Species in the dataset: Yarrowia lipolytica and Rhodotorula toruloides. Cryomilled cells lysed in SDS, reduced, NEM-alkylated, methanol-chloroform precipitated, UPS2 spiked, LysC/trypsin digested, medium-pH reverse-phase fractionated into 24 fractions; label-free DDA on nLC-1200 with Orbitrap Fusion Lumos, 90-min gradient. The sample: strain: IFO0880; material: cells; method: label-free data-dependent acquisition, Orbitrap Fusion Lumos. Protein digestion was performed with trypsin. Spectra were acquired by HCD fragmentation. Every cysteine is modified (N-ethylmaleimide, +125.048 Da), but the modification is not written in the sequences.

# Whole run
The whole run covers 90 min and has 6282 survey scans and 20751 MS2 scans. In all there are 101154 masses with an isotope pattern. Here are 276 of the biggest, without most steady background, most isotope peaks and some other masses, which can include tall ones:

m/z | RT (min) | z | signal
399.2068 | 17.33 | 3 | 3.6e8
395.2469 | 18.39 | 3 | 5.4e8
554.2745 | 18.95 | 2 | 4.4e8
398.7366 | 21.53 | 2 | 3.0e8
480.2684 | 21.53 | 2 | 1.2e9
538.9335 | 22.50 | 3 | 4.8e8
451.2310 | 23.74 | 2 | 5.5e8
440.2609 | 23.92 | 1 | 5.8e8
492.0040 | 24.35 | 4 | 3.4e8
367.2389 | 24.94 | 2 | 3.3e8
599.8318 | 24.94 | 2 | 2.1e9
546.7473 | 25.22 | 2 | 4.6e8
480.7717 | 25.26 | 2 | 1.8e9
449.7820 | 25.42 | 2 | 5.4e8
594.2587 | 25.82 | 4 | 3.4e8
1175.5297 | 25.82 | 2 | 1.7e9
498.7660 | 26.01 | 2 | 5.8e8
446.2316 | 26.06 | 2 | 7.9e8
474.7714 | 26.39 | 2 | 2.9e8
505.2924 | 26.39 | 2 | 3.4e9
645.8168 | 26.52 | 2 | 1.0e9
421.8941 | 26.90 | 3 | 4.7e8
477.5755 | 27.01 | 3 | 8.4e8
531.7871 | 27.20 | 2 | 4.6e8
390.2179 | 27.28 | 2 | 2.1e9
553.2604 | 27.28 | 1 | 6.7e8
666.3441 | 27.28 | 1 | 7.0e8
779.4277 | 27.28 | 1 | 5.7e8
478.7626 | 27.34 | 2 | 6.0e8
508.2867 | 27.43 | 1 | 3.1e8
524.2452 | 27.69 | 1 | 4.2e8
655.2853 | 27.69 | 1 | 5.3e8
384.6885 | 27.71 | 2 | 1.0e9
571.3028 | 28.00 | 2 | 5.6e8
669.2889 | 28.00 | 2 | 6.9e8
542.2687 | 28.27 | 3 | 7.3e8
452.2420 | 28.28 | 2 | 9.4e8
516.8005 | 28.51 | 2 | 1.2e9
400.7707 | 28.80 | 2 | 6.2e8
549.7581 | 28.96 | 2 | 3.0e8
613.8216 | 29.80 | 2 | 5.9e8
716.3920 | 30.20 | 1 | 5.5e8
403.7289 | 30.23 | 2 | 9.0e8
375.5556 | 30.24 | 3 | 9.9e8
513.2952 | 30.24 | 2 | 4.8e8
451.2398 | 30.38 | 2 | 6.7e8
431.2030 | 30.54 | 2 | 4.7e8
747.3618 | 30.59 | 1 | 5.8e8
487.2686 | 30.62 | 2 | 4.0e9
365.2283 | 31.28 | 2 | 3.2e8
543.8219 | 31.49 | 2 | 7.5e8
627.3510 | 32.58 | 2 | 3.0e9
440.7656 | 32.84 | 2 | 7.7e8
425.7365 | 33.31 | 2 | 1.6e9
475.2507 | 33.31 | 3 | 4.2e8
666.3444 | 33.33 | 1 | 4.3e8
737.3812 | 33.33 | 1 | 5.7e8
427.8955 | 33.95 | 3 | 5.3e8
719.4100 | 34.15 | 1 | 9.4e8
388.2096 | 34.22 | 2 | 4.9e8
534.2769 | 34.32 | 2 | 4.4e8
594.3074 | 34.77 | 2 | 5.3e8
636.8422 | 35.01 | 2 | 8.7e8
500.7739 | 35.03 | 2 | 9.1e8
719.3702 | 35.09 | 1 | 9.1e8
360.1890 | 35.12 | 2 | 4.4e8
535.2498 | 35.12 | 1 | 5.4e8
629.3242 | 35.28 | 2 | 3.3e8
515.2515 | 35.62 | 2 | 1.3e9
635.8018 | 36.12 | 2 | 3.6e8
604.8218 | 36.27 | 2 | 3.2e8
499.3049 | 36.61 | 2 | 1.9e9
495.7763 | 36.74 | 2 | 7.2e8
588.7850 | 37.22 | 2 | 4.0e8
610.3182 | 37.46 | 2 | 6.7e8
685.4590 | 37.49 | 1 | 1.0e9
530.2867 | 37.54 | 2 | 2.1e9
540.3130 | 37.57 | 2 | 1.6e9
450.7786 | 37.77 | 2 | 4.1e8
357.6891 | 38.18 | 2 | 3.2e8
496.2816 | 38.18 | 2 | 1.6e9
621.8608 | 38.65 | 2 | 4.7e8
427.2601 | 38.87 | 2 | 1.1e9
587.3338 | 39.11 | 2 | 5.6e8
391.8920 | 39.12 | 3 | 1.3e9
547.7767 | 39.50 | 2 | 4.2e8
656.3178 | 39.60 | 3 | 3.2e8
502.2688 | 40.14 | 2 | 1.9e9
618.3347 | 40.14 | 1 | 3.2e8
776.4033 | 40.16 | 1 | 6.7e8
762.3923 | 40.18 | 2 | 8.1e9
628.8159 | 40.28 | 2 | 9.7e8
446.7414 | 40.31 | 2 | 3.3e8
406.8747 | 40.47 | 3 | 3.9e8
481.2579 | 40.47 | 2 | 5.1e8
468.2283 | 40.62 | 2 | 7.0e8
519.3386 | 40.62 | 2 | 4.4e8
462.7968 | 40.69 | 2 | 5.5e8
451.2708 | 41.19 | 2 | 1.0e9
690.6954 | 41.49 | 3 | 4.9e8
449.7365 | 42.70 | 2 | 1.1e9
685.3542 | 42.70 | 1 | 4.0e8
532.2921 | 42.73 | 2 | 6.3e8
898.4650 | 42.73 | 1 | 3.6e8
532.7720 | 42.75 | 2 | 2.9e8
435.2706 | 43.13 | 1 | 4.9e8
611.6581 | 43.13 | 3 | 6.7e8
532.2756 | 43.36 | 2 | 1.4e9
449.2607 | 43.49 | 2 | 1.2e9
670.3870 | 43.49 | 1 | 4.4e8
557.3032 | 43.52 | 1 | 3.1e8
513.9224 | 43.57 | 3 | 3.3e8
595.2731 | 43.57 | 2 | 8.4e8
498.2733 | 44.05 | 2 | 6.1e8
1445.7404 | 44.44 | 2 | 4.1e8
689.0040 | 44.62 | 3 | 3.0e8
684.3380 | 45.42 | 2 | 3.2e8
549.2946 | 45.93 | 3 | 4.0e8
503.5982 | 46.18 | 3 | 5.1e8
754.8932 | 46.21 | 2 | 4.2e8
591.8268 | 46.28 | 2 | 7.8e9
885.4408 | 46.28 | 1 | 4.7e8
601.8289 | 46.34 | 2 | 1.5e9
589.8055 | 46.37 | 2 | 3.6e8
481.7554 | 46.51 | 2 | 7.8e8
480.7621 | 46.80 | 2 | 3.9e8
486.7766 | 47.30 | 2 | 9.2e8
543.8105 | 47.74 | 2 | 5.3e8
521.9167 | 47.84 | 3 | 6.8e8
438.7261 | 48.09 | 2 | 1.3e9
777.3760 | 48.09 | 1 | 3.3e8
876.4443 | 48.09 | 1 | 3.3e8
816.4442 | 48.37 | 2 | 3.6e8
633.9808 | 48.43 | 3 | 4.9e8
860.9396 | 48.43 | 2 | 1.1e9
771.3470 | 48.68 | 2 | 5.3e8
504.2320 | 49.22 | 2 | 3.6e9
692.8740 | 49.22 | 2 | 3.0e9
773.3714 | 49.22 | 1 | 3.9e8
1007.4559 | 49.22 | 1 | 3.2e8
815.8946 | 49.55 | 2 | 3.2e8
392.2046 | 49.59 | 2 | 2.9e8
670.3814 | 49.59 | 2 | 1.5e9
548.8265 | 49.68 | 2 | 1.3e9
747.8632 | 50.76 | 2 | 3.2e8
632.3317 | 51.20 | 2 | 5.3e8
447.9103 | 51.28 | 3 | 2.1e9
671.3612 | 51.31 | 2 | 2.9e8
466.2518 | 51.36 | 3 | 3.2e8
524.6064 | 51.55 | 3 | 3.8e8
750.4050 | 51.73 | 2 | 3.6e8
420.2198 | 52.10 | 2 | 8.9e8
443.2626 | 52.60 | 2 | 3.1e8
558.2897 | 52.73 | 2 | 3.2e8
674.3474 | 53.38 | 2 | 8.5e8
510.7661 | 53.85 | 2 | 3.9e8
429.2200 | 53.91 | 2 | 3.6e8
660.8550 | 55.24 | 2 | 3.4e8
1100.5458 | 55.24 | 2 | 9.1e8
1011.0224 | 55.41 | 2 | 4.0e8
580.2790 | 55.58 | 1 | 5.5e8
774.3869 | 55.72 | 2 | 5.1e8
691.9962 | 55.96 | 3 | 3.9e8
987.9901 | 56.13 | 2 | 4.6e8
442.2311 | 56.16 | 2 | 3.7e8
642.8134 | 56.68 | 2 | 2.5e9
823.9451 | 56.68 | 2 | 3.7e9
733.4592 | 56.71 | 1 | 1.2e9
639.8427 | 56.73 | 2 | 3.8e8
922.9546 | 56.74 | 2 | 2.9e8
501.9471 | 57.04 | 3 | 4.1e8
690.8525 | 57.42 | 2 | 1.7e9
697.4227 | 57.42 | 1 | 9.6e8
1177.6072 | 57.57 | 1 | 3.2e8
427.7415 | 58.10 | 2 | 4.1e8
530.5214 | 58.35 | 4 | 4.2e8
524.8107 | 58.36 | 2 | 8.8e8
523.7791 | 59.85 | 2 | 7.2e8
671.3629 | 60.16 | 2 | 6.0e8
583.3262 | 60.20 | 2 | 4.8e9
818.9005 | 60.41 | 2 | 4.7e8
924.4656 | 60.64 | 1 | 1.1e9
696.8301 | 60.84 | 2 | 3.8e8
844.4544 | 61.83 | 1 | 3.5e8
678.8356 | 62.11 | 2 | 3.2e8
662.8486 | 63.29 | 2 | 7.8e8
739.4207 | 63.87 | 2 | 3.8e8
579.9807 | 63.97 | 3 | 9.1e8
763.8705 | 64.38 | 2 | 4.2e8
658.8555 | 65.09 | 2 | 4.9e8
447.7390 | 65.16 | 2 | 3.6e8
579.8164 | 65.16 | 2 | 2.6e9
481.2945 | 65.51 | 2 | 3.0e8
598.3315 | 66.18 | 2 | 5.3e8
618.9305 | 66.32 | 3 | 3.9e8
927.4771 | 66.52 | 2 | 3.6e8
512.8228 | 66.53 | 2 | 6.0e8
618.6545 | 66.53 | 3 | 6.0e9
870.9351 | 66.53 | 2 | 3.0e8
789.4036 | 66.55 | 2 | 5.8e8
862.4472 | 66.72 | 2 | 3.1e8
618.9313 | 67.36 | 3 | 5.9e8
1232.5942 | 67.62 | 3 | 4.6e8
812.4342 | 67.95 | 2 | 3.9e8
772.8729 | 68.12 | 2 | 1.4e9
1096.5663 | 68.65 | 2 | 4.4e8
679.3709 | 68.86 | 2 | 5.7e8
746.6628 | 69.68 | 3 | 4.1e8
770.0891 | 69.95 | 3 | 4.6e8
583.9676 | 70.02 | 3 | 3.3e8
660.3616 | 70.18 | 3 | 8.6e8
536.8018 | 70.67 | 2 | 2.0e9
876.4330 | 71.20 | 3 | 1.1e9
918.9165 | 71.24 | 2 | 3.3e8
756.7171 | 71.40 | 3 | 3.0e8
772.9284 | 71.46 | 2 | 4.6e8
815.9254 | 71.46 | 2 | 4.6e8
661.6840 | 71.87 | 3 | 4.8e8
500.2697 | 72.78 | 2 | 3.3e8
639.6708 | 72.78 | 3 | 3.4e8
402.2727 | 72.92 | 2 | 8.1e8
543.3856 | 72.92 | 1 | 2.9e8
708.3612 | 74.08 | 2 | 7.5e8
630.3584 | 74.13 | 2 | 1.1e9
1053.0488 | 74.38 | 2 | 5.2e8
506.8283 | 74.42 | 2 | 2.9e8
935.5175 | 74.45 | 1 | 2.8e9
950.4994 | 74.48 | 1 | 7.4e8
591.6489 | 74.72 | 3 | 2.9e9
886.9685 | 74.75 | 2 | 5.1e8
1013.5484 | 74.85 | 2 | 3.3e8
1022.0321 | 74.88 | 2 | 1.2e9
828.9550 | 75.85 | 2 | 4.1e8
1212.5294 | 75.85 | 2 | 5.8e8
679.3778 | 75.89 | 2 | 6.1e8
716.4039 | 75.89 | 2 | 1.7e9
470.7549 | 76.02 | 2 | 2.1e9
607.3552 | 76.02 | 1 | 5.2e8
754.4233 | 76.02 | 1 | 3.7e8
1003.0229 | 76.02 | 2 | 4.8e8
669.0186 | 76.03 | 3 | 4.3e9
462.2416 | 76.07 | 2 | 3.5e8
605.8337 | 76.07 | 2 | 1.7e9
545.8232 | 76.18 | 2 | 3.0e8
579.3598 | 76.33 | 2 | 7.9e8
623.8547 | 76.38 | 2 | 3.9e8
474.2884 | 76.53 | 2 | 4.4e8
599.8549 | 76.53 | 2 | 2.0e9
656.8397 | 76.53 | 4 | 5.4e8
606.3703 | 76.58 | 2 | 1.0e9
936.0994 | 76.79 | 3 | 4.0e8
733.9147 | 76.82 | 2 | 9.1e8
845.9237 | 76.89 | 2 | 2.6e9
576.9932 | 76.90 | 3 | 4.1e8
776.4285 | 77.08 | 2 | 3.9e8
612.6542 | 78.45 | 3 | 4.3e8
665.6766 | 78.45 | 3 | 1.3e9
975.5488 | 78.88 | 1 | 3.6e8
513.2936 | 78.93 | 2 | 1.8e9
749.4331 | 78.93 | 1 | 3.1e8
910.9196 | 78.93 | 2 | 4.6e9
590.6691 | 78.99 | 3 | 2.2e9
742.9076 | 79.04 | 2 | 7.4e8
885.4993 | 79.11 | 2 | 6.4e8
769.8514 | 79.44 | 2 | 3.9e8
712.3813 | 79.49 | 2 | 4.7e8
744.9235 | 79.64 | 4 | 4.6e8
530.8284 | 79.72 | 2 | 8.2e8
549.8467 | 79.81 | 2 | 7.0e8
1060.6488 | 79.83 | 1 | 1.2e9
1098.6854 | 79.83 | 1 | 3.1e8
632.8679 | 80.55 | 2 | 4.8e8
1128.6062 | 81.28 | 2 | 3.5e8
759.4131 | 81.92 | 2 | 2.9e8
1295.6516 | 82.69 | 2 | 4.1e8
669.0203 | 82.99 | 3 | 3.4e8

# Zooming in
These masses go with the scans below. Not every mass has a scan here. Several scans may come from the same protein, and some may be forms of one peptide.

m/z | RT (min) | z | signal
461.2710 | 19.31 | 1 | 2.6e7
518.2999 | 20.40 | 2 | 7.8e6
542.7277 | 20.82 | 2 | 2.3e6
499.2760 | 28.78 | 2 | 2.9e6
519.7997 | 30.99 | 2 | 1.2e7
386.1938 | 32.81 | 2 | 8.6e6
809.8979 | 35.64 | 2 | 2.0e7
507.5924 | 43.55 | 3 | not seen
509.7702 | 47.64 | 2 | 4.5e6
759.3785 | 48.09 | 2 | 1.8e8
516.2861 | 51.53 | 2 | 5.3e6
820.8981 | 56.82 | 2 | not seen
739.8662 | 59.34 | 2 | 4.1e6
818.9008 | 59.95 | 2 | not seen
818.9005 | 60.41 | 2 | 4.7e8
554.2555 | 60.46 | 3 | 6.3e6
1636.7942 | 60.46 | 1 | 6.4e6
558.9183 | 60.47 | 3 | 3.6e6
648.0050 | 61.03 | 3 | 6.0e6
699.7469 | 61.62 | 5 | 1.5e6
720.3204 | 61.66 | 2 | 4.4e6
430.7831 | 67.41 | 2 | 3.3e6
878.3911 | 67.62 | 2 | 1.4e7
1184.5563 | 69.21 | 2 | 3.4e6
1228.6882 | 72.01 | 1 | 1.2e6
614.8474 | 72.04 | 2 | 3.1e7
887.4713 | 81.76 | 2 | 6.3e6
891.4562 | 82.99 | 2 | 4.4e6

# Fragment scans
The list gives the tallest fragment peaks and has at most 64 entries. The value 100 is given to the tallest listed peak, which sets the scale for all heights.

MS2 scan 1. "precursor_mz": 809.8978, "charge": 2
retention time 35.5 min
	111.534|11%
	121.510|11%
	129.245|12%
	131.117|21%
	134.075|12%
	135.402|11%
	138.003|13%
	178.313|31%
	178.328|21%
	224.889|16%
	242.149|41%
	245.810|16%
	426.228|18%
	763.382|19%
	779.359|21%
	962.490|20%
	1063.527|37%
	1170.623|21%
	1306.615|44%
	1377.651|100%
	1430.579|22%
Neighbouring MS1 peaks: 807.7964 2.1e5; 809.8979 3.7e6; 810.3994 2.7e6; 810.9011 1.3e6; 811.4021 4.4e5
Peak annotations: 763.382 = y7, 962.490 = y9 +AQ, 1063.527 = y10 +T, 1306.615 = y13 +GGE, 1377.651 = y14 +A, 242.149 = b2 +LQ
Peptide call: LQAGGETAQSLTEGEK
Posterior probability: 90%
Source protein: BY PROTMAP: gi|342319417|gb|EGU11366.1| tRNA guanine-N7-methyltransferase subunit TRM82 [Rhodotorula glutinis ATCC 204091] (FGENESH: predicted gene_8.461, A0A0K3CJP8)

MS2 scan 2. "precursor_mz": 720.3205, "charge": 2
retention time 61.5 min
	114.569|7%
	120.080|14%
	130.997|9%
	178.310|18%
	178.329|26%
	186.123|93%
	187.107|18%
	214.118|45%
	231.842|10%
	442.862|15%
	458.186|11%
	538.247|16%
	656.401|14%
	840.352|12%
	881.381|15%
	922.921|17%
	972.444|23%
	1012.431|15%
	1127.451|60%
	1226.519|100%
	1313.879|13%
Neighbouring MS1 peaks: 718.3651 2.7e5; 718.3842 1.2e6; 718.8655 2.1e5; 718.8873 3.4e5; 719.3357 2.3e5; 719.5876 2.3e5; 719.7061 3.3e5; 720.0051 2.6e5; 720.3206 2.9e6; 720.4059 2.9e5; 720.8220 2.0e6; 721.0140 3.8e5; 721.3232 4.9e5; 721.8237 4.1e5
Peak annotations: 538.247 = y4, 881.381 = y7 +DVE, 1012.431 = y8 +M, 1127.451 = y9 +D, 1226.519 = y10 +V, 214.118 = b2 +NV, 186.123 = a2, 120.080 = imm. F
Peptide call: NVVDMDVEEFDK
Posterior probability: 90%
Source protein: BY PROTMAP: gi|472584702|gb|EMS22288.1| 3-alpha(Or 20-beta)-hydroxysteroid dehydrogenase [Rhodosporidium toruloides NP11] gi|647399191|emb|CDR43724.1| RHTO0S08e04940g1_1 [Rhodosporidium toruloides] (FGENESH: predicted gene_5.455, A0A0K3CBB9)

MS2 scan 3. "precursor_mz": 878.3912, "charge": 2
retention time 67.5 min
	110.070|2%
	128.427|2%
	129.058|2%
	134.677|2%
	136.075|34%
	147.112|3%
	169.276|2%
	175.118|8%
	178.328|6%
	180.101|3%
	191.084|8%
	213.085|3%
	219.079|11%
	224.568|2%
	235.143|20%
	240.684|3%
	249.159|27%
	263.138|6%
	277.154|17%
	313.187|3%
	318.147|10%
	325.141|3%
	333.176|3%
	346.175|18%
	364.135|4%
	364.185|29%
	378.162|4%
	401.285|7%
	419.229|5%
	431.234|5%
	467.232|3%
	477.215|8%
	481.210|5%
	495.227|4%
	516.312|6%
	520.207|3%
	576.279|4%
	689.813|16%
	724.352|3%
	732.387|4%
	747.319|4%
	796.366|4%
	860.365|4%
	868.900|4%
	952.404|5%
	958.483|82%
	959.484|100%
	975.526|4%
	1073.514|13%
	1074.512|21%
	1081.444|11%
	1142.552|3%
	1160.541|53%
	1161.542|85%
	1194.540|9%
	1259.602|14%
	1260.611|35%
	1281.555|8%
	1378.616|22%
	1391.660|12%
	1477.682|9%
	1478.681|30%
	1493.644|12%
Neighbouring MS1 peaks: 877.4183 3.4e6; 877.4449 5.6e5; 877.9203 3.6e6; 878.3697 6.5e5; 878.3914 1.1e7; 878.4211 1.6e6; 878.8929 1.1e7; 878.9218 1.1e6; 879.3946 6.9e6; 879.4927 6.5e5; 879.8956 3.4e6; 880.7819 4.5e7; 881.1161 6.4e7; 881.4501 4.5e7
Peak annotations: 147.112 = y1 +K, 333.176 = y3 +AD, 724.352 = y6 +DLY, 952.404 = y7 +C, 1081.444 = y8 +E, 1194.540 = y9 +L, 1281.555 = y10 +S, 1378.616 = y11 +P, 689.813 = y11++, 1493.644 = y12 +D, 747.319 = y12++, 263.138 = b2 +YV, 378.162 = b3 +D, 235.143 = a2, 136.075 = imm. Y
Peptide call: YVDPSLECDLYADK
Posterior probability: 99%
Source protein: Domain of unknown function at the cortex 1 domain-containing protein (AAT19DRAFT_16382, A0A2T0A364)

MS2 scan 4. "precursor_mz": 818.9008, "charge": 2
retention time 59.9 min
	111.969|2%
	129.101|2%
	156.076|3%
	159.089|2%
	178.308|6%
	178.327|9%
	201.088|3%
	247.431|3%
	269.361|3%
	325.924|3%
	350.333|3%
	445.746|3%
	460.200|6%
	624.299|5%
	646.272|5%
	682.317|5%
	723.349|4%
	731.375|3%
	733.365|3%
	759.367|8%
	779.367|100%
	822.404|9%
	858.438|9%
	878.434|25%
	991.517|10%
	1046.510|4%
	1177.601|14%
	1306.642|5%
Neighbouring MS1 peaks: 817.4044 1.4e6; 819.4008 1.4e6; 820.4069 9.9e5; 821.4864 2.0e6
Peak annotations: 156.076 = y1 +H, 682.317 = y6, 779.367 = y7 +P, 878.434 = y8 +V, 991.517 = y9 +I, 1177.601 = y10 +W, 1306.642 = y11 +E, 460.200 = b5, 646.272 = b6 +W, 759.367 = b7 +I, 858.438 = b8 +V, 731.375 = a7, 201.088 = AE internal, 624.299 = PPTAEQ internal, 159.089 = imm. W
Peptide call: ASTAEWIVPPTAEQH
Posterior probability: 99%
Source protein: FGENESH: predicted gene_5.71 protein (FGENESH: predicted gene_5.71, A0A061APW2)

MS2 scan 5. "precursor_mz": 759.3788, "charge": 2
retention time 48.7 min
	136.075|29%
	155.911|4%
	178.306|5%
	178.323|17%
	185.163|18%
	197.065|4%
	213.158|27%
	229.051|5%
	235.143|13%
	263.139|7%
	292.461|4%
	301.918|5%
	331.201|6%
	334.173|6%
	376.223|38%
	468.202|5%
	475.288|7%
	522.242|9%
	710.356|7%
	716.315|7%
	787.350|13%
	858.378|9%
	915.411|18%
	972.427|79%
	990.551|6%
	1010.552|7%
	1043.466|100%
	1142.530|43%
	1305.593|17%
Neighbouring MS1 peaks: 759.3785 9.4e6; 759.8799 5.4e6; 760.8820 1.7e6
Peak annotations: 716.315 = y5, 787.350 = y6 +A, 858.378 = y7 +A, 915.411 = y8 +G, 972.427 = y9 +G, 1043.466 = y10 +A, 522.242 = y10++, 1142.530 = y11 +V, 1305.593 = y12 +Y, 213.158 = b2 +VL, 376.223 = b3 +Y, 475.288 = b4 +V, 185.163 = a2, 235.143 = YV-CO internal, 263.139 = YV internal, 334.173 = YVA internal, 136.075 = imm. Y
Peptide call: VLYVAGGAAQNCAR
Posterior probability: 99%
Source protein: Adenosine kinase (FGENESH: predicted gene_1.17, A0A0K3CAI2)

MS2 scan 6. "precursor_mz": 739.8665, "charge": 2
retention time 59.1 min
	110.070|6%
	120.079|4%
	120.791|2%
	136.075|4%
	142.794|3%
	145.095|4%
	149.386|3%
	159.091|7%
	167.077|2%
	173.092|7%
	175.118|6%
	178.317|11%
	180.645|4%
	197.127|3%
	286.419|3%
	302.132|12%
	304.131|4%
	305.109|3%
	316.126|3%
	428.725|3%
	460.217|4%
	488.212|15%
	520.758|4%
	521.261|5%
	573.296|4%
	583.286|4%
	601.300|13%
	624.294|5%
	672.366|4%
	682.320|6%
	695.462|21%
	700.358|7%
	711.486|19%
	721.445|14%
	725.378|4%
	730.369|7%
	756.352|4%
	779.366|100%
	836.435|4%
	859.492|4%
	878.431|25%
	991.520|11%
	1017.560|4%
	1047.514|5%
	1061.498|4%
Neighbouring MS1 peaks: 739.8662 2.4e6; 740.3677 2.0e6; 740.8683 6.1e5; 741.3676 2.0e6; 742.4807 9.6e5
Relative to scan 4, the neutral mass is about 158.07 Da lighter. Recurring here: scan 4's y6, y7, y8 and y9. Shifted by that mass: that scan's b5 to 302.132 (b3 here), b6 to 488.212 (b4 here), b7 to 601.300 (b5 here), b8 to 700.358 (b6 here).
Peak annotations: 682.320 = y6, 779.366 = y7 +P, 878.431 = y8 +V, 991.520 = y9 +I, 173.092 = b2 +TA, 302.132 = b3 +E, 488.212 = b4 +W, 601.300 = b5 +I, 700.358 = b6 +V, 583.286 = b5-H2O, 145.095 = a2, 460.217 = a4, 672.366 = a6, 197.127 = VP internal, 316.126 = EW internal, 624.294 = PPTAEQ internal, 110.070 = imm. H, 159.091 = imm. W
Peptide call: TAEWIVPPTAEQH
Posterior probability: 99%
Source protein: FGENESH: predicted gene_5.71 protein (FGENESH: predicted gene_5.71, A0A061APW2)

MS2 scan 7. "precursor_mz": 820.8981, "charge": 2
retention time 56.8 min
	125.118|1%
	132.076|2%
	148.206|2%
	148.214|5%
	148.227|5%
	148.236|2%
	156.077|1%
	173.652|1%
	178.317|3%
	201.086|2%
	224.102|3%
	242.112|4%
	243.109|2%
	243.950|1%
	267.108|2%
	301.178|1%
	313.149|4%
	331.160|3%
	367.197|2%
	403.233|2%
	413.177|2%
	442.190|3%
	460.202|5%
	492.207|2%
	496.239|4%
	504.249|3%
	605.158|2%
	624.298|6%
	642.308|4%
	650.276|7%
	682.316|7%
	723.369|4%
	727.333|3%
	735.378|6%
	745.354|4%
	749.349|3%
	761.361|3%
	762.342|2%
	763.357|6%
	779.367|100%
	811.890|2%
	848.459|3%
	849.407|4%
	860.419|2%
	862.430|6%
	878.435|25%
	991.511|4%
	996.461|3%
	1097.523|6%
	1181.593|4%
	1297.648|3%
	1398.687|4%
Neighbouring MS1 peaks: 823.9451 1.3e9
Relative to scan 4, this peptide measures about 3.99 Da heavier. Shared peaks include that scan's b5, y1, y6, y7, y8 and y9. Shifted by that mass: that scan's b6 to 650.276, b7 to 763.357, b8 to 862.430, y10 to 1181.593.
Peak annotations: 156.077 = y1 +H, 413.177 = y3 +EQ, 682.316 = y6 +PTA, 779.367 = y7 +P, 878.435 = y8 +V, 991.511 = y9 +I, 1181.593 = y10 +W(+3.99), 331.160 = b4, 460.202 = b5 +E, 650.276 = b6 +W(+3.99), 763.357 = b7 +I, 862.430 = b8 +V, 267.108 = y2-NH3, 761.361 = y7-H2O, 762.342 = y7-NH3, 860.419 = y8-H2O, 242.112 = b3-H2O, 313.149 = b4-H2O, 442.190 = b5-H2O, 745.354 = b7-H2O, 811.890 = precursor-H2O++, 201.086 = AE internal, 367.197 = PPTA internal, 403.233 = W(+3.99)IV internal, 492.207 = TAEW(+3.99) internal, 496.239 = PPTAE internal, 624.298 = PPTAEQ internal
Peptide call: ASTAEW(+3.99)IVPPTAEQH
Posterior probability: 90%
Source protein: FGENESH: predicted gene_5.71 protein (FGENESH: predicted gene_5.71, A0A061APW2)

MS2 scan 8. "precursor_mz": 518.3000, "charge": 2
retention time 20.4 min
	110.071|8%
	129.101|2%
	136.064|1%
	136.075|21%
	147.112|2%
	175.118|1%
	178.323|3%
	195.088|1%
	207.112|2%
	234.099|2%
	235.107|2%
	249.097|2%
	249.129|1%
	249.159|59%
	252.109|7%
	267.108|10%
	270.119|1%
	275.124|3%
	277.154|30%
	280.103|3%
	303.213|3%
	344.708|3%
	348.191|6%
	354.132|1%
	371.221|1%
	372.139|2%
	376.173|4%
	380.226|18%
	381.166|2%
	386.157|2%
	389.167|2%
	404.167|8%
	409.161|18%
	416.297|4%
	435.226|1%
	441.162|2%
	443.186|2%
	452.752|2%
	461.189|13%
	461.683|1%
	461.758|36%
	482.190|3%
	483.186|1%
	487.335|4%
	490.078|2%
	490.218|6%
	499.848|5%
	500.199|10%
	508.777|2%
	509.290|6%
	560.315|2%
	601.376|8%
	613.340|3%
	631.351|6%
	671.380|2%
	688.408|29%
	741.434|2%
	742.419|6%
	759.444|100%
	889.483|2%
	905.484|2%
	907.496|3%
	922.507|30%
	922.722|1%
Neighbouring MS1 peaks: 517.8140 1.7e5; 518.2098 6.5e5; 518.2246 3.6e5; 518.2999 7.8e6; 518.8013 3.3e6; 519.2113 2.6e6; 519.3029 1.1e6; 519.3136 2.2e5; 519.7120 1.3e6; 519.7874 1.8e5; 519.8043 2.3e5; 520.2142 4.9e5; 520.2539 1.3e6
Peak annotations: 147.112 = y1 +K, 303.213 = y2 +R, 416.297 = y3 +I, 487.335 = y4 +A, 601.376 = y5 +N, 688.408 = y6 +S, 344.708 = y6++, 759.444 = y7 +A, 380.226 = y7++, 922.507 = y8 +Y, 461.758 = y8++, 277.154 = b2 +IY, 348.191 = b3 +A, 435.226 = b4 +S, 889.483 = b8, 129.101 = y1-H2O, 671.380 = y6-NH3, 741.434 = y7-H2O, 742.419 = y7-NH3, 371.221 = y7-H2O++, 905.484 = y8-NH3, 452.752 = y8-H2O++, 249.159 = a2, 509.290 = precursor-H2O++, 207.112 = YA-CO internal, 235.107 = YA internal, 136.075 = imm. Y
Peptide call: IYASNAIRK
Posterior probability: 99%
Source protein: Vacuolar protein sorting protein VPS46 (Rt10032_c07g3233, A0A511KH29)

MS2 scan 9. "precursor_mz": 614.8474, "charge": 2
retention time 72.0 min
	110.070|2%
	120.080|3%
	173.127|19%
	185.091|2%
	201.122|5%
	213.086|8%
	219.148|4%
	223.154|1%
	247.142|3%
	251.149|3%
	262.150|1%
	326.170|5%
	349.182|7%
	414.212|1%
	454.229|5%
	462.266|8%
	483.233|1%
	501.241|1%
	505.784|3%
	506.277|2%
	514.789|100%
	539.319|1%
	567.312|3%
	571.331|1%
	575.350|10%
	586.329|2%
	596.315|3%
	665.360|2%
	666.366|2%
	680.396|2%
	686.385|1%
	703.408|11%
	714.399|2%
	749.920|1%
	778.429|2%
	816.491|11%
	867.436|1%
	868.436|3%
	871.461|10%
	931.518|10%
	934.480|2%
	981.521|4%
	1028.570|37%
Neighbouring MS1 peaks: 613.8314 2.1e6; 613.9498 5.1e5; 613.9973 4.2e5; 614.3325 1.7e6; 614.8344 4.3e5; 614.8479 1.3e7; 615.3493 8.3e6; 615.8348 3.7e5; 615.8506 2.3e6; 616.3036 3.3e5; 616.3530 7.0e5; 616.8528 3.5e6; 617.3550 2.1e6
Peak annotations: 262.150 = y2 +SR, 349.182 = y3 +S, 462.266 = y4 +L, 575.350 = y5 +L, 703.408 = y6 +Q, 816.491 = y7 +L, 931.518 = y8 +D, 1028.570 = y9 +P, 514.789 = y9++, 571.331 = y10++ +L, 201.122 = b2 +SL, 686.385 = y6-NH3, 505.784 = y9-H2O++, 506.277 = y9-NH3++, 173.127 = a2, 185.091 = PD-CO internal, 213.086 = PD internal, 326.170 = LPD internal, 454.229 = PDLQ internal, 567.312 = PDLQL internal, 680.396 = PDLQLL internal
Peptide call: SLPDLQLLSSR
Posterior probability: 99%
Source protein: BY PROTMAP: gi|342319417|gb|EGU11366.1| tRNA guanine-N7-methyltransferase subunit TRM82 [Rhodotorula glutinis ATCC 204091] (FGENESH: predicted gene_8.461, A0A0K3CJP8)

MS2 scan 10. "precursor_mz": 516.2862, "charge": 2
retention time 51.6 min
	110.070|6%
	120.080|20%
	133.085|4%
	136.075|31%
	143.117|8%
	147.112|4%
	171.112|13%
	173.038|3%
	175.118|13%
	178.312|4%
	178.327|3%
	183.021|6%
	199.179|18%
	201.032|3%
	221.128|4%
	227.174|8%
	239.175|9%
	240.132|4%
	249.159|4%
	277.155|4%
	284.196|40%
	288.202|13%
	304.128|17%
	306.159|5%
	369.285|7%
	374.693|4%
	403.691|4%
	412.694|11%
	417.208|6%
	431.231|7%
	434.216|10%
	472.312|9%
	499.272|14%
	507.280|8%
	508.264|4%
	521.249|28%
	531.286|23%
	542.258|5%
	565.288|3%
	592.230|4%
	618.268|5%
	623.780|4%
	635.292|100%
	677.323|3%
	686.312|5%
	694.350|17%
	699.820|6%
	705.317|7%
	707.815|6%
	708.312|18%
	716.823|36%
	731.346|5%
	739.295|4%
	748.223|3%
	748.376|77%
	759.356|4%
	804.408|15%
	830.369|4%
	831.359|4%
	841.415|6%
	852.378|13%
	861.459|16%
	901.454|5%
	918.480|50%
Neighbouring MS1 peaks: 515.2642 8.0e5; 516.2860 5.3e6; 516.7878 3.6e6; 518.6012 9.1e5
Peak annotations: 175.118 = y1 +R, 306.159 = y2 +M, 434.216 = y3 +Q, 521.249 = y4 +S, 635.292 = y5 +N, 748.376 = y6 +L, 374.693 = y6++, 861.459 = y7 +L, 431.231 = y7++, 918.480 = y8 +G, 171.112 = b2 +LG, 284.196 = b3 +L, 618.268 = y5-NH3, 731.346 = y6-NH3, 901.454 = y8-NH3, 143.117 = a2, 507.280 = precursor-H2O++, 199.179 = LL-CO internal, 227.174 = LL internal
Peptide call: LGLLNSQMR
Posterior probability: 99%
Source protein: Proteophosphoglycan ppg4 (AAT19DRAFT_8665, A0A2T0AHV2)

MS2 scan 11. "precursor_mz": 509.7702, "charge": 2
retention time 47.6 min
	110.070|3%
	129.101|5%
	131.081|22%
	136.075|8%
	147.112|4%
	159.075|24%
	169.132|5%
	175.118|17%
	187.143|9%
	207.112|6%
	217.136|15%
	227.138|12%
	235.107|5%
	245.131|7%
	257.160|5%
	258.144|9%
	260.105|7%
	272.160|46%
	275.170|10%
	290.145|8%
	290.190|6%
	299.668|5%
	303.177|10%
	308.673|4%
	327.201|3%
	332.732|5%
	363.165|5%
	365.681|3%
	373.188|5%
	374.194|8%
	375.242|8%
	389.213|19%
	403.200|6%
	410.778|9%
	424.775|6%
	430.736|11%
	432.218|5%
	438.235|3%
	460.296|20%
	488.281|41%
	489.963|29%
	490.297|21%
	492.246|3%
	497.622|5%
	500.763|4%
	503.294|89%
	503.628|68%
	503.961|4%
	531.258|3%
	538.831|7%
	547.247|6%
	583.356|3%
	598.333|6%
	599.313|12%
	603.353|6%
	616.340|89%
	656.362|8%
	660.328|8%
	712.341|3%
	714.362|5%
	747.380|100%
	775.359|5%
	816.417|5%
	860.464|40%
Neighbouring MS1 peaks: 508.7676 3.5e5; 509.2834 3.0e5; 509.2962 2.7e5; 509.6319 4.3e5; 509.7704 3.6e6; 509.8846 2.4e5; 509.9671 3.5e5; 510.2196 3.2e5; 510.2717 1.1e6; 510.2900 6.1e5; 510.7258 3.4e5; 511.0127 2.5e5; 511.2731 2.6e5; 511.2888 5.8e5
Peak annotations: 175.118 = y1 +R, 290.145 = y2 +D, 389.213 = y3 +V, 488.281 = y4 +V, 616.340 = y5 +Q, 308.673 = y5++, 747.380 = y6 +M, 374.194 = y6++, 860.464 = y7 +L, 430.736 = y7++, 159.075 = b2 +SA, 272.160 = b3 +L, 403.200 = b4 +M, 531.258 = b5 +Q, 598.333 = y5-H2O, 599.313 = y5-NH3, 299.668 = y5-H2O++, 365.681 = y6-NH3++, 131.081 = a2, 500.763 = precursor-H2O++, 217.136 = LM-CO internal, 245.131 = LM internal, 260.105 = MQ internal, 327.201 = QVV internal, 373.188 = LMQ internal
Peptide call: SALMQVVDR
Posterior probability: 99%
Source protein: Uncharacterized protein (AAT19DRAFT_11195, A0A2S9ZXF5)

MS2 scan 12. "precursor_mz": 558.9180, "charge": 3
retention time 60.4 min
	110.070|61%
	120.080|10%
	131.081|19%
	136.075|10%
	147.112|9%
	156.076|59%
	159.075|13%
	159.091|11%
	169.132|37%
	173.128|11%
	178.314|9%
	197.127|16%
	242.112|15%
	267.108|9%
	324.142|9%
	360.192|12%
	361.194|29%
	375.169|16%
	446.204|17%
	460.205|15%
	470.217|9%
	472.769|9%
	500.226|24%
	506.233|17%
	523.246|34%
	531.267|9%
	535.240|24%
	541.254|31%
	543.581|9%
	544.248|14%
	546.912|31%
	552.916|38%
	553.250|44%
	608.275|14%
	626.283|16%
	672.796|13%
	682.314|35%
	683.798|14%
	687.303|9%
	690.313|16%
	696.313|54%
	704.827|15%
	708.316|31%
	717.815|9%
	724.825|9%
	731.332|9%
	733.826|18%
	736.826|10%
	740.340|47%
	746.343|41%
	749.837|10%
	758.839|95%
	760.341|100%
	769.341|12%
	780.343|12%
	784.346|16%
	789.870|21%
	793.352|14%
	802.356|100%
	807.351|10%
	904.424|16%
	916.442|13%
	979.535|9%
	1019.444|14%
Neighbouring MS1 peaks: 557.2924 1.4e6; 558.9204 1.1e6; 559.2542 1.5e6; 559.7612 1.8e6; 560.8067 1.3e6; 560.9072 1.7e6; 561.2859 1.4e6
Peak annotations: no ion series assigned
Peptide call: none found

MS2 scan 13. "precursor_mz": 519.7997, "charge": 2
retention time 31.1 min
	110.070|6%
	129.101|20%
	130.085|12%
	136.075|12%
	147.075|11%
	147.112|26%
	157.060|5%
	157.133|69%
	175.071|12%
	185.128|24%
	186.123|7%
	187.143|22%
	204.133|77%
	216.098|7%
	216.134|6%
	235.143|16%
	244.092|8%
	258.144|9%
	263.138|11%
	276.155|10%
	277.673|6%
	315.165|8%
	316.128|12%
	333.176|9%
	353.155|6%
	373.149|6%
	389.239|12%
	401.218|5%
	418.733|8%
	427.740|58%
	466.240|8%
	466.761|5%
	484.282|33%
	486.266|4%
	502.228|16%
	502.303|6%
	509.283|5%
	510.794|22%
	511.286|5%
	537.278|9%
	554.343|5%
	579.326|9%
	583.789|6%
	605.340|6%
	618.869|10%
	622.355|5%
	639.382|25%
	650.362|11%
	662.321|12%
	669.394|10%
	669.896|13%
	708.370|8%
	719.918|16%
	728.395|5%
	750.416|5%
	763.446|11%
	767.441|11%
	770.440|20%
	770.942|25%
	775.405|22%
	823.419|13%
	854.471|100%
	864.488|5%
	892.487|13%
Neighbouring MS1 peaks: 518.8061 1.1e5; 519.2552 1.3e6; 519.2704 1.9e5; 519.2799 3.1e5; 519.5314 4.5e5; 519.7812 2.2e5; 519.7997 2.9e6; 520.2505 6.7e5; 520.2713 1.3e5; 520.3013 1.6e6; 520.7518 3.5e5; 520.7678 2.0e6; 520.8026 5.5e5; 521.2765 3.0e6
Peak annotations: 147.112 = y1 +K, 276.155 = y2 +E, 389.239 = y3 +L, 639.382 = y5 +HI, 767.441 = y6 +Q, 854.471 = y7 +S, 427.740 = y7++, 484.282 = y8++ +L, 185.128 = b2 +AL, 537.278 = b5 +SQH, 650.362 = b6 +I, 763.446 = b7 +L, 892.487 = b8 +E, 129.101 = y1-H2O, 130.085 = y1-NH3, 258.144 = y2-H2O, 622.355 = y5-NH3, 750.416 = y6-NH3, 418.733 = y7-H2O++, 157.133 = a2, 509.283 = a5, 864.488 = a8, 510.794 = precursor-H2O++, 511.286 = precursor-NH3++, 216.098 = SQ internal, 353.155 = SQH internal, 466.240 = LSQH internal, 110.070 = imm. H
Peptide call: ALSQHILEK
Posterior probability: 99%
Source protein: BY PROTMAP: gi|472583651|gb|EMS21275.1| glutaredoxin domain containing protein [Rhodosporidium toruloides NP11] gi|647403306|emb|CDR49448.1| RHTO0S26e01992g1_1 [Rhodosporidium toruloides] (FGENESH: predicted gene_4.207, A0A0K3CDE9)

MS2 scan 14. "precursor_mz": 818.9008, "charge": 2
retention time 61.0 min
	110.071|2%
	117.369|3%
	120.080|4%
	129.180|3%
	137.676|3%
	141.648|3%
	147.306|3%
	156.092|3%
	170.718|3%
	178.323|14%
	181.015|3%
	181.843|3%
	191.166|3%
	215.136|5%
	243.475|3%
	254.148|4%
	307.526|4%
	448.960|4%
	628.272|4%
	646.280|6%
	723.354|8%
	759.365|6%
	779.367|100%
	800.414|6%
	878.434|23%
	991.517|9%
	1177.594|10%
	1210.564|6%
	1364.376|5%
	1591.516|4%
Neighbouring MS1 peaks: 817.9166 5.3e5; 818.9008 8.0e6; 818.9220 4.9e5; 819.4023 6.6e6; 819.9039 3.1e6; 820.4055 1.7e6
The same precursor as scan 4. The peaks in common include scan 4's b6, b7, y7, y8, y9 and y10.
Peak annotations: 779.367 = y7, 878.434 = y8 +V, 991.517 = y9 +I, 1177.594 = y10 +W, 646.280 = b6, 759.365 = b7 +I, 628.272 = b6-H2O, 110.071 = imm. H
Peptide call: ASTAEWIVPPTAEQH
Posterior probability: 90%
Source protein: FGENESH: predicted gene_5.71 protein (FGENESH: predicted gene_5.71, A0A061APW2)

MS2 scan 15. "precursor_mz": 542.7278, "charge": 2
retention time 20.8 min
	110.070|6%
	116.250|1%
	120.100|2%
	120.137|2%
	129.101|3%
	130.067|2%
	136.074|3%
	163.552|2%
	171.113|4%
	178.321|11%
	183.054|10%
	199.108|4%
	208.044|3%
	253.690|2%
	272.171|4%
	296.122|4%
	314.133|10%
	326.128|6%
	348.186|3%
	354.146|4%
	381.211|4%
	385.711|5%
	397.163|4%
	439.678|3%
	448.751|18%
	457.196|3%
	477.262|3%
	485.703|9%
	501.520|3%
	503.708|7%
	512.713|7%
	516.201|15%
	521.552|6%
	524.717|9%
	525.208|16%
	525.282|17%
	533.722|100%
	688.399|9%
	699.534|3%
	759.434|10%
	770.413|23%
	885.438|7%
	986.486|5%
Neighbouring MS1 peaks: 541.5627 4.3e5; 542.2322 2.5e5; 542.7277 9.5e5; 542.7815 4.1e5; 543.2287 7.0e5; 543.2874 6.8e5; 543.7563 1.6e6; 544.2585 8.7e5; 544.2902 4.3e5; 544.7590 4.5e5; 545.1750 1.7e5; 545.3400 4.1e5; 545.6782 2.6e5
Peak annotations: no ion series assigned
Peptide call: unknown

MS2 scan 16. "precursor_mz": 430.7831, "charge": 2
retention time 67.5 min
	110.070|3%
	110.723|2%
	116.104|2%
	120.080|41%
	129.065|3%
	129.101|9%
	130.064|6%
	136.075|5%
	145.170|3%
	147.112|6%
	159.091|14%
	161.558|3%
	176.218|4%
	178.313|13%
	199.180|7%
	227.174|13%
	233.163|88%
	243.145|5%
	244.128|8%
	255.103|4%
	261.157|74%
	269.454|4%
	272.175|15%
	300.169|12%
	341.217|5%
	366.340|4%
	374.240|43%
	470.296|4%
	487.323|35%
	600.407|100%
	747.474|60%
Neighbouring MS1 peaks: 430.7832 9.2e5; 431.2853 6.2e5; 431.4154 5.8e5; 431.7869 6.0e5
Peak annotations: 147.112 = y1 +K, 261.157 = y2 +N, 747.474 = y6, 227.174 = b2 +LI, 374.240 = b3 +F, 487.323 = b4 +I, 600.407 = b5 +L, 129.101 = y1-H2O, 243.145 = y2-H2O, 244.128 = y2-NH3, 470.296 = y4-NH3, 199.180 = a2, 341.217 = ILN internal, 120.080 = imm. F
Peptide call: LIFILNK
Posterior probability: 50%
Competing matches: LLFLINK, 50%
Mass alone cannot separate the I and L versions.
Source protein: Transmembrane 9 superfamily member (B0I71DRAFT_129070, A0A1D8NI86, Yarrowia lipolytica)

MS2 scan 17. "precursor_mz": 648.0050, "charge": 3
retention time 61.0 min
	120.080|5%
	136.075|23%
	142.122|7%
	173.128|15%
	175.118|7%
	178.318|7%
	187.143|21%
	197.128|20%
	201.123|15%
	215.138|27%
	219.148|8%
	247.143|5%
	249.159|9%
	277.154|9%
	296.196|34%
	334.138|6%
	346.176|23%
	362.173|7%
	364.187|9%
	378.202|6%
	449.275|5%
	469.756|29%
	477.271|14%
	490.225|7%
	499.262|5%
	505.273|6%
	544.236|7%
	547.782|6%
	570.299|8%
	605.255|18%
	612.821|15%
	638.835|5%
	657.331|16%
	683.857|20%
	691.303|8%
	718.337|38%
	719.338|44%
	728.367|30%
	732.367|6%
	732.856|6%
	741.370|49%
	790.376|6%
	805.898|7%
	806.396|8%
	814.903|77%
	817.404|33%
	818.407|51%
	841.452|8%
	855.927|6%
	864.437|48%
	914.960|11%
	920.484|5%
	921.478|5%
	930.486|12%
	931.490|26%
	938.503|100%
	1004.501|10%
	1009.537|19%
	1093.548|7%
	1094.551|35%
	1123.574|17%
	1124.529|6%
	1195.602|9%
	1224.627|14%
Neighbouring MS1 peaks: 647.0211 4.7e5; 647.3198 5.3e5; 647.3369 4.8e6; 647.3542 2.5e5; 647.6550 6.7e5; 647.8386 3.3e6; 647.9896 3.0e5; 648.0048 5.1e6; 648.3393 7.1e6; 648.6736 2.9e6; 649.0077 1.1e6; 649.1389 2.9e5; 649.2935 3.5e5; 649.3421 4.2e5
Peak annotations: 499.262 = y4, 570.299 = y5 +A, 657.331 = y6 +S, 728.367 = y7 +A, 841.452 = y8 +I, 938.503 = y9 +P, 469.756 = y9++, 1009.537 = y10 +A, 505.273 = y10++, 1123.574 = y11 +N, 1224.627 = y12 +T, 612.821 = y12++, 683.857 = y14++ +AA, 741.370 = y15++ +D, 814.903 = y16++ +F, 864.437 = y17++ +V, 914.960 = y18++ +T, 215.138 = b2 +LT, 1004.501 = b10, 920.484 = y9-H2O, 921.478 = y9-NH3, 732.367 = y15-H2O++, 732.856 = y15-NH3++, 805.898 = y16-H2O++, 806.396 = y16-NH3++, 855.927 = y17-NH3++, 197.128 = b2-H2O, 296.196 = b3-H2O, 187.143 = a2, 173.128 = TV-CO internal, 201.123 = TV internal, 219.148 = VF-CO internal, 247.143 = VF internal, 334.138 = FDA internal, 362.173 = VFD internal, 120.080 = imm. F
Peptide call: LTVFDAATNAPIASATNHK
Posterior probability: 99%
Source protein: BY PROTMAP: gi|342319417|gb|EGU11366.1| tRNA guanine-N7-methyltransferase subunit TRM82 [Rhodotorula glutinis ATCC 204091] (FGENESH: predicted gene_8.461, A0A0K3CJP8)

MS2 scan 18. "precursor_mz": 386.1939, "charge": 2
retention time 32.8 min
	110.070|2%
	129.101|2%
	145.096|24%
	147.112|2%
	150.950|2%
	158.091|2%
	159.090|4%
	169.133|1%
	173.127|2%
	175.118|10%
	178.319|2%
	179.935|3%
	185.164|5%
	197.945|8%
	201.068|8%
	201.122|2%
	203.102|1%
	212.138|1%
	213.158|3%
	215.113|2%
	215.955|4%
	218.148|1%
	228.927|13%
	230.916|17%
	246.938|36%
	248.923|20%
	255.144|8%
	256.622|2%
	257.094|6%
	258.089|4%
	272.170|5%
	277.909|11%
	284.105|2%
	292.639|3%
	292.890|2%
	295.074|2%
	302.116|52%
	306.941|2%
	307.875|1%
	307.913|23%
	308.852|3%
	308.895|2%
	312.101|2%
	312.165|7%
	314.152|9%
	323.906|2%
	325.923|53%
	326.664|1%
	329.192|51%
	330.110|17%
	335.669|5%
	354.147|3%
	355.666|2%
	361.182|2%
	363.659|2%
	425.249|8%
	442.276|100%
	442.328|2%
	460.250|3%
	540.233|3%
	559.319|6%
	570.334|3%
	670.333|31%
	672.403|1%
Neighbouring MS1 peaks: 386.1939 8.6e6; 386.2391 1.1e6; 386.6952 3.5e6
Peak annotations: no ion series assigned
Peptide call: no confident match

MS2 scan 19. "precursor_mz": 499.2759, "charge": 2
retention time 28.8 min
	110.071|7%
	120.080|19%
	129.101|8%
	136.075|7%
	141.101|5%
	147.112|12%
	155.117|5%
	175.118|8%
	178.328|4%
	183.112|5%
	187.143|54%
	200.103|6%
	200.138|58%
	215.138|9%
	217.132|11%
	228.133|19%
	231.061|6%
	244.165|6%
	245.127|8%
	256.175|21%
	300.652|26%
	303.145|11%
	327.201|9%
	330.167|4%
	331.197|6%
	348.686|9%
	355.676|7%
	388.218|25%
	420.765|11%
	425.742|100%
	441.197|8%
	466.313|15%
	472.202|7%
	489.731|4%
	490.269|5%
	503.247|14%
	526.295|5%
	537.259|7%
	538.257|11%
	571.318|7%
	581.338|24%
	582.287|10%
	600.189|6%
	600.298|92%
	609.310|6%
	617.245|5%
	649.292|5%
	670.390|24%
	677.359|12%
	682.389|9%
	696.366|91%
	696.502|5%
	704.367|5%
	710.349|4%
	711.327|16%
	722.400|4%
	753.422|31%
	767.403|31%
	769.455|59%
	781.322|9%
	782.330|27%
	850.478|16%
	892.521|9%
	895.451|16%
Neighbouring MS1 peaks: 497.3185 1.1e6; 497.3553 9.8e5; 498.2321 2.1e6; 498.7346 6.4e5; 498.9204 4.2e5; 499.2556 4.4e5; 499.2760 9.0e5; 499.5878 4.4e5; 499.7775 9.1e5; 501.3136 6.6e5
Peak annotations: 147.112 = y1 +K, 682.389 = y6, 753.422 = y7 +A, 850.478 = y8 +P, 425.742 = y8++, 245.127 = b2 +FP, 609.310 = b6, 722.400 = b7 +I, 129.101 = y1-H2O, 217.132 = a2, 490.269 = precursor-H2O++, 110.071 = imm. H, 120.080 = imm. F
Peptide call: FPAGHVIEK
Posterior probability: 98%
Source protein: BY PROTMAP: gi|342319417|gb|EGU11366.1| tRNA guanine-N7-methyltransferase subunit TRM82 [Rhodotorula glutinis ATCC 204091] (FGENESH: predicted gene_8.461, A0A0K3CJP8)

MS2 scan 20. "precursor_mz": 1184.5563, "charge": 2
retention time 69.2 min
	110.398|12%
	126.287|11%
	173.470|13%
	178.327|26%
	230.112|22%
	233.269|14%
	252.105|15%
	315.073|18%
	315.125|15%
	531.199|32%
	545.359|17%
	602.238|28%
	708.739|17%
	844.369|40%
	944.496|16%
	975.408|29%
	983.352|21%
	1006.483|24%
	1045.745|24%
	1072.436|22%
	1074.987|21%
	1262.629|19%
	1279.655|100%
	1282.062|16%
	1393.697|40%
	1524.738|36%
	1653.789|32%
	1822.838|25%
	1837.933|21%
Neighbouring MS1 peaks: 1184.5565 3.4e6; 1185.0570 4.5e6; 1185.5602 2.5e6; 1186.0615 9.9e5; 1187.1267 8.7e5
Peak annotations: 944.496 = y10, 1279.655 = y13 +PTH, 1393.697 = y14 +N, 1524.738 = y15 +M, 1653.789 = y16 +E, 1837.933 = y18 +AL, 531.199 = b5, 602.238 = b6 +A, 844.369 = b8 +LE, 975.408 = b9 +M, 1822.838 = b17, 1262.629 = y13-NH3, 1072.436 = b10-NH3, 1074.987 = b21-NH3++, 230.112 = SAA internal, 315.125 = NEA internal
Peptide call: DATNEALEMNPTHPTSLANSAAL
Posterior probability: 90%
Source protein: BY PROTMAP: gi|342321061|gb|EGU12999.1| Proteophosphoglycan ppg4 [Rhodotorula glutinis ATCC 204091] (FGENESH: predicted gene_5.580, A0A0K3CBP0)

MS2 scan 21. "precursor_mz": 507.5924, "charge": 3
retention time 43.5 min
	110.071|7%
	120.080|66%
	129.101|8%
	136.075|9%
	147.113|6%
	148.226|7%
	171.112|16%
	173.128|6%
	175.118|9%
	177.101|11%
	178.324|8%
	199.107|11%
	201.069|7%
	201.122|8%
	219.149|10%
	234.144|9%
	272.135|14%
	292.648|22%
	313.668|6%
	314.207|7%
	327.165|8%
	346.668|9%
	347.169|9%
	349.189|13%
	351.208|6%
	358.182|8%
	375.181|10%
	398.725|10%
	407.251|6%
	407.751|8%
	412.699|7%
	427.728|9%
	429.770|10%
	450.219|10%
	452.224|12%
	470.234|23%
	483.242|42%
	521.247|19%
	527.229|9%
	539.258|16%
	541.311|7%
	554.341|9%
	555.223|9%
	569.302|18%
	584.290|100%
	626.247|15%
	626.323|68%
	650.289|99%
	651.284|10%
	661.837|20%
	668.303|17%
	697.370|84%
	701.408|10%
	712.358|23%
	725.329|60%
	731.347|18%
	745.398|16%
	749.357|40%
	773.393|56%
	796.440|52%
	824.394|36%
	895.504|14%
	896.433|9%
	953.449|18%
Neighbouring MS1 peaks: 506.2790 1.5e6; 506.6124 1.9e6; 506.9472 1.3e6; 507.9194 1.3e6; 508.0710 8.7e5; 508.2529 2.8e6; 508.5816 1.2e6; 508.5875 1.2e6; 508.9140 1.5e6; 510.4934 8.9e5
Peak annotations: 175.118 = y1 +R, 483.242 = y4 +GHN, 584.290 = y5 +T, 292.648 = y5++, 697.370 = y6 +I, 349.189 = y6++, 796.440 = y7 +V, 398.725 = y7++, 895.504 = y8 +V, 661.837 = y12++, 712.358 = y13++ +T, 199.107 = b2 +PT, 327.165 = b4 +GA, 555.223 = b5 +C, 725.329 = b7 +AV, 824.394 = b8 +V, 272.135 = y2-NH3, 171.112 = a2, 527.229 = a5, 314.207 = VIT internal, 110.071 = imm. H
Peptide call: PTGACAVVITGHNR
Posterior probability: 99%
Source protein: Adenosine kinase (FGENESH: predicted gene_1.17, A0A0K3CAI2)

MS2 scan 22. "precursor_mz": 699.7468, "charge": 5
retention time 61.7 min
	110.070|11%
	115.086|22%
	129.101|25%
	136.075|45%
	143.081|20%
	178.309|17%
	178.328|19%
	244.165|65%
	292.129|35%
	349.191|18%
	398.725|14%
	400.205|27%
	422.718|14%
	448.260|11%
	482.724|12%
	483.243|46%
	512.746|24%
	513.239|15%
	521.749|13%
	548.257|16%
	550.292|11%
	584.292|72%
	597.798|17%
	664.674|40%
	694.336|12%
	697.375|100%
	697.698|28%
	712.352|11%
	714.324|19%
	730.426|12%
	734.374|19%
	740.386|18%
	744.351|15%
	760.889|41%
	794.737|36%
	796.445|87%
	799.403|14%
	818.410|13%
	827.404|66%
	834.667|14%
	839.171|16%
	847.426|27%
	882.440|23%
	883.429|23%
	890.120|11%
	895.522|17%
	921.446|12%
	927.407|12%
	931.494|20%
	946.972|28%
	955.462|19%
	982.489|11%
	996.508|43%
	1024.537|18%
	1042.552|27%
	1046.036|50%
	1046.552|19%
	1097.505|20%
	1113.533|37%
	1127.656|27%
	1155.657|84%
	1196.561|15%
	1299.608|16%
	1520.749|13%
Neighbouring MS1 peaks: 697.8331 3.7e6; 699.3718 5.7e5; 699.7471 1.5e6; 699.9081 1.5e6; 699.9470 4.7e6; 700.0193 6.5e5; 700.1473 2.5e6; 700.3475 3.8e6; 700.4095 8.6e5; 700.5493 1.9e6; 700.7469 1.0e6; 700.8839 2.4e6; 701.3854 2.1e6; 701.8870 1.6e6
Compared with scan 21, the neutral mass is about 1973.94 Da heavier. Recurring here: scan 21's y4, y5, y6, y6++, y7, y7++, y8 and y13++.
Peak annotations: 483.243 = y4, 584.292 = y5 +T, 697.375 = y6 +I, 349.191 = y6++, 796.445 = y7 +V, 398.725 = y7++, 895.522 = y8 +V, 448.260 = y8++, 597.798 = y10++ +CA, 712.352 = y13++ +TGA, 1520.749 = y14 +P, 760.889 = y14++, 550.292 = y15+++ +K, 882.440 = y16++ +D, 946.972 = y17++ +E, 996.508 = y18++ +V, 664.674 = y18+++, 1046.036 = y19++ +V, 697.698 = y19+++, 740.386 = y20+++ +Q, 794.737 = y21+++ +Y, 818.410 = y22+++ +A, 847.426 = y23+++ +S, 890.120 = y24+++ +Q, 143.081 = b2 +AA, 714.324 = b7, 827.404 = b8 +L, 955.462 = b9 +Q, 521.749 = b10++ +S, 1113.533 = b11 +A, 512.746 = b10-H2O++, 513.239 = b10-NH3++, 548.257 = b11-H2O++, 115.086 = a2, 799.403 = a8, 292.129 = YQ internal, 110.070 = imm. H, 136.075 = imm. Y
Peptide call: AANDREGLQSAYQVVEDKPTGACAVVITGHNR
Posterior probability: 99%
Source protein: Adenosine kinase (FGENESH: predicted gene_1.17, A0A0K3CAI2)

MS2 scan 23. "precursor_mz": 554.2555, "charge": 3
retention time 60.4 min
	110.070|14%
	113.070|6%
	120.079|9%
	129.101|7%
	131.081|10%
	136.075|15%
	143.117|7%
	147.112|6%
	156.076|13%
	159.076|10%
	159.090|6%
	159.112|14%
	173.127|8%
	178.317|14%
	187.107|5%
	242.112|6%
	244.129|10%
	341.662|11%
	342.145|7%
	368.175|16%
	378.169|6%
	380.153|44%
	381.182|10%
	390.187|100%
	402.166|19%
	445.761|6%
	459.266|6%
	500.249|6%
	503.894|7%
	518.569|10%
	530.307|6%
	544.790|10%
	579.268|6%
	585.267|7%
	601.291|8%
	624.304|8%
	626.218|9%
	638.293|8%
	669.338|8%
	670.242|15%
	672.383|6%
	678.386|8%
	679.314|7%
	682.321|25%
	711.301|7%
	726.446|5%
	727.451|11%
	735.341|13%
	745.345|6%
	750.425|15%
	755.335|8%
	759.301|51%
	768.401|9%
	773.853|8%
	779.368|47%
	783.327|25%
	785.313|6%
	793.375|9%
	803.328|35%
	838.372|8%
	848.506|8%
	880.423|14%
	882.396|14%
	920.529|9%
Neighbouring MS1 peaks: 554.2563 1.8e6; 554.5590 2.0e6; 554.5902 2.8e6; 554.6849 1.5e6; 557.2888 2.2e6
Relative to scan 4, the neutral mass is about 23.96 Da heavier. Shared peaks include scan 4's y1, y6 and y7. Shifted by that mass: that scan's b6 to 670.242, b7 to 783.327, b8 to 882.396.
Peak annotations: 156.076 = y1 +H, 585.267 = y5, 682.321 = y6 +P, 341.662 = y6++, 779.368 = y7 +P, 390.187 = y7++, 159.076 = b2 +AS, 670.242 = b6, 783.327 = b7 +I, 882.396 = b8 +V, 381.182 = y7-H2O++, 242.112 = b3-H2O, 131.081 = a2, 755.335 = a7, 624.304 = PPTAEQ internal, 110.070 = imm. H, 159.090 = imm. W
Peptide call: ASTAEWIVPPTAEQH, carrying an aluminium ion in place of three protons (+23.958 Da) at an undetermined site
Posterior probability: 90%
Source protein: FGENESH: predicted gene_5.71 protein (FGENESH: predicted gene_5.71, A0A061APW2)

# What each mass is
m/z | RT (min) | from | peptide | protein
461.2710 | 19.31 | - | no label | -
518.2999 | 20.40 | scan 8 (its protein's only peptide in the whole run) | IYASNAIRK | Vacuolar protein sorting protein VPS46 (A0A511KH29) (rests on one peptide)
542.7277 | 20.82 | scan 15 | no label | -
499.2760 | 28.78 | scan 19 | FPAGHVIEK | BY PROTMAP: gi|342319417|gb|EGU11366.1| tRNA guanine-N7-methyltransferase subunit TRM82 [Rhodotorula glutinis ATCC 204091] (A0A0K3CJP8)
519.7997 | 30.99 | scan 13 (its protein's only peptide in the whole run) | ALSQHILEK | BY PROTMAP: gi|472583651|gb|EMS21275.1| glutaredoxin domain containing protein [Rhodosporidium toruloides NP11] gi|647403306|emb|CDR49448.1| RHTO0S26e01992g1_1 [Rhodosporidium toruloides] (A0A0K3CDE9) (rests on one peptide)
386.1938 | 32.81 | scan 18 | no label | -
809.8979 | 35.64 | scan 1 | LQAGGETAQSLTEGEK | BY PROTMAP: gi|342319417|gb|EGU11366.1| tRNA guanine-N7-methyltransferase subunit TRM82 [Rhodotorula glutinis ATCC 204091] (A0A0K3CJP8)
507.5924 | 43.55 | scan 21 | PTGACAVVITGHNR | Adenosine kinase (A0A0K3CAI2)
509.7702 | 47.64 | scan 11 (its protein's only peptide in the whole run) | SALMQVVDR | Uncharacterized protein (A0A2S9ZXF5) (rests on one peptide)
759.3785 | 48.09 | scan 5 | VLYVAGGAAQNCAR | Adenosine kinase (A0A0K3CAI2)
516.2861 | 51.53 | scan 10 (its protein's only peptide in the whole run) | LGLLNSQMR | Proteophosphoglycan ppg4 (A0A2T0AHV2) (rests on one peptide)
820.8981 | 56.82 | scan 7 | ASTAEW(+3.99)IVPPTAEQH | FGENESH: predicted gene_5.71 protein (A0A061APW2)
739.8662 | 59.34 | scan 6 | TAEWIVPPTAEQH | FGENESH: predicted gene_5.71 protein (A0A061APW2)
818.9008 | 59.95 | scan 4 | ASTAEWIVPPTAEQH | FGENESH: predicted gene_5.71 protein (A0A061APW2)
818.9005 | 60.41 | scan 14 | ASTAEWIVPPTAEQH | FGENESH: predicted gene_5.71 protein (A0A061APW2)
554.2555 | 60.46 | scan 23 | ASTAEWIVPPTAEQH, carrying an aluminium ion in place of three protons (+23.958 Da) at an undetermined site | FGENESH: predicted gene_5.71 protein (A0A061APW2)
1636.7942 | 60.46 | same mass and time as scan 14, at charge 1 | ASTAEWIVPPTAEQH | FGENESH: predicted gene_5.71 protein (A0A061APW2)
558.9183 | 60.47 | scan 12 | no label | -
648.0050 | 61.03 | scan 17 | LTVFDAATNAPIASATNHK | BY PROTMAP: gi|342319417|gb|EGU11366.1| tRNA guanine-N7-methyltransferase subunit TRM82 [Rhodotorula glutinis ATCC 204091] (A0A0K3CJP8)
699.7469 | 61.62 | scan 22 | AANDREGLQSAYQVVEDKPTGACAVVITGHNR | Adenosine kinase (A0A0K3CAI2)
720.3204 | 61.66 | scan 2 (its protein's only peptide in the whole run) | NVVDMDVEEFDK | BY PROTMAP: gi|472584702|gb|EMS22288.1| 3-alpha(Or 20-beta)-hydroxysteroid dehydrogenase [Rhodosporidium toruloides NP11] gi|647399191|emb|CDR43724.1| RHTO0S08e04940g1_1 [Rhodosporidium toruloides] (A0A0K3CBB9) (rests on one peptide)
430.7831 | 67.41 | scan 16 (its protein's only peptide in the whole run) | LIFILNK (I or L uncertain) | Transmembrane 9 superfamily member (A0A1D8NI86) (rests on one peptide)
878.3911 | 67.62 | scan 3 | YVDPSLECDLYADK | Domain of unknown function at the cortex 1 domain-containing protein (A0A2T0A364)
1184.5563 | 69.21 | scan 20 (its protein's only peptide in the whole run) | DATNEALEMNPTHPTSLANSAAL | BY PROTMAP: gi|342321061|gb|EGU12999.1| Proteophosphoglycan ppg4 [Rhodotorula glutinis ATCC 204091] (A0A0K3CBP0) (rests on one peptide)
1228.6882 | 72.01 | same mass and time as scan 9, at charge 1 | SLPDLQLLSSR | BY PROTMAP: gi|342319417|gb|EGU11366.1| tRNA guanine-N7-methyltransferase subunit TRM82 [Rhodotorula glutinis ATCC 204091] (A0A0K3CJP8)
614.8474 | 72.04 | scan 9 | SLPDLQLLSSR | BY PROTMAP: gi|342319417|gb|EGU11366.1| tRNA guanine-N7-methyltransferase subunit TRM82 [Rhodotorula glutinis ATCC 204091] (A0A0K3CJP8)
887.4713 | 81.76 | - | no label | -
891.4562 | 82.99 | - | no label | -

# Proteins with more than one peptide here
- Scans 1, 9, 17 and 19: 4 peptides of BY PROTMAP: gi|342319417|gb|EGU11366.1| tRNA guanine-N7-methyltransferase subunit TRM82 [Rhodotorula glutinis ATCC 204091] (FGENESH: predicted gene_8.461, A0A0K3CJP8). These scans cover residues 23-41, 73-83, 174-182 and 541-556 of its 583 residues.
- Scans 4, 6, 7, 14 and 23: 2 peptides of FGENESH: predicted gene_5.71 protein (FGENESH: predicted gene_5.71, A0A061APW2). These scans cover residues 50-64 of its 64 residues.
- Scans 5, 21 and 22: 3 peptides of Adenosine kinase (FGENESH: predicted gene_1.17, A0A0K3CAI2). These scans cover residues 57-70 and 98-129 of its 350 residues.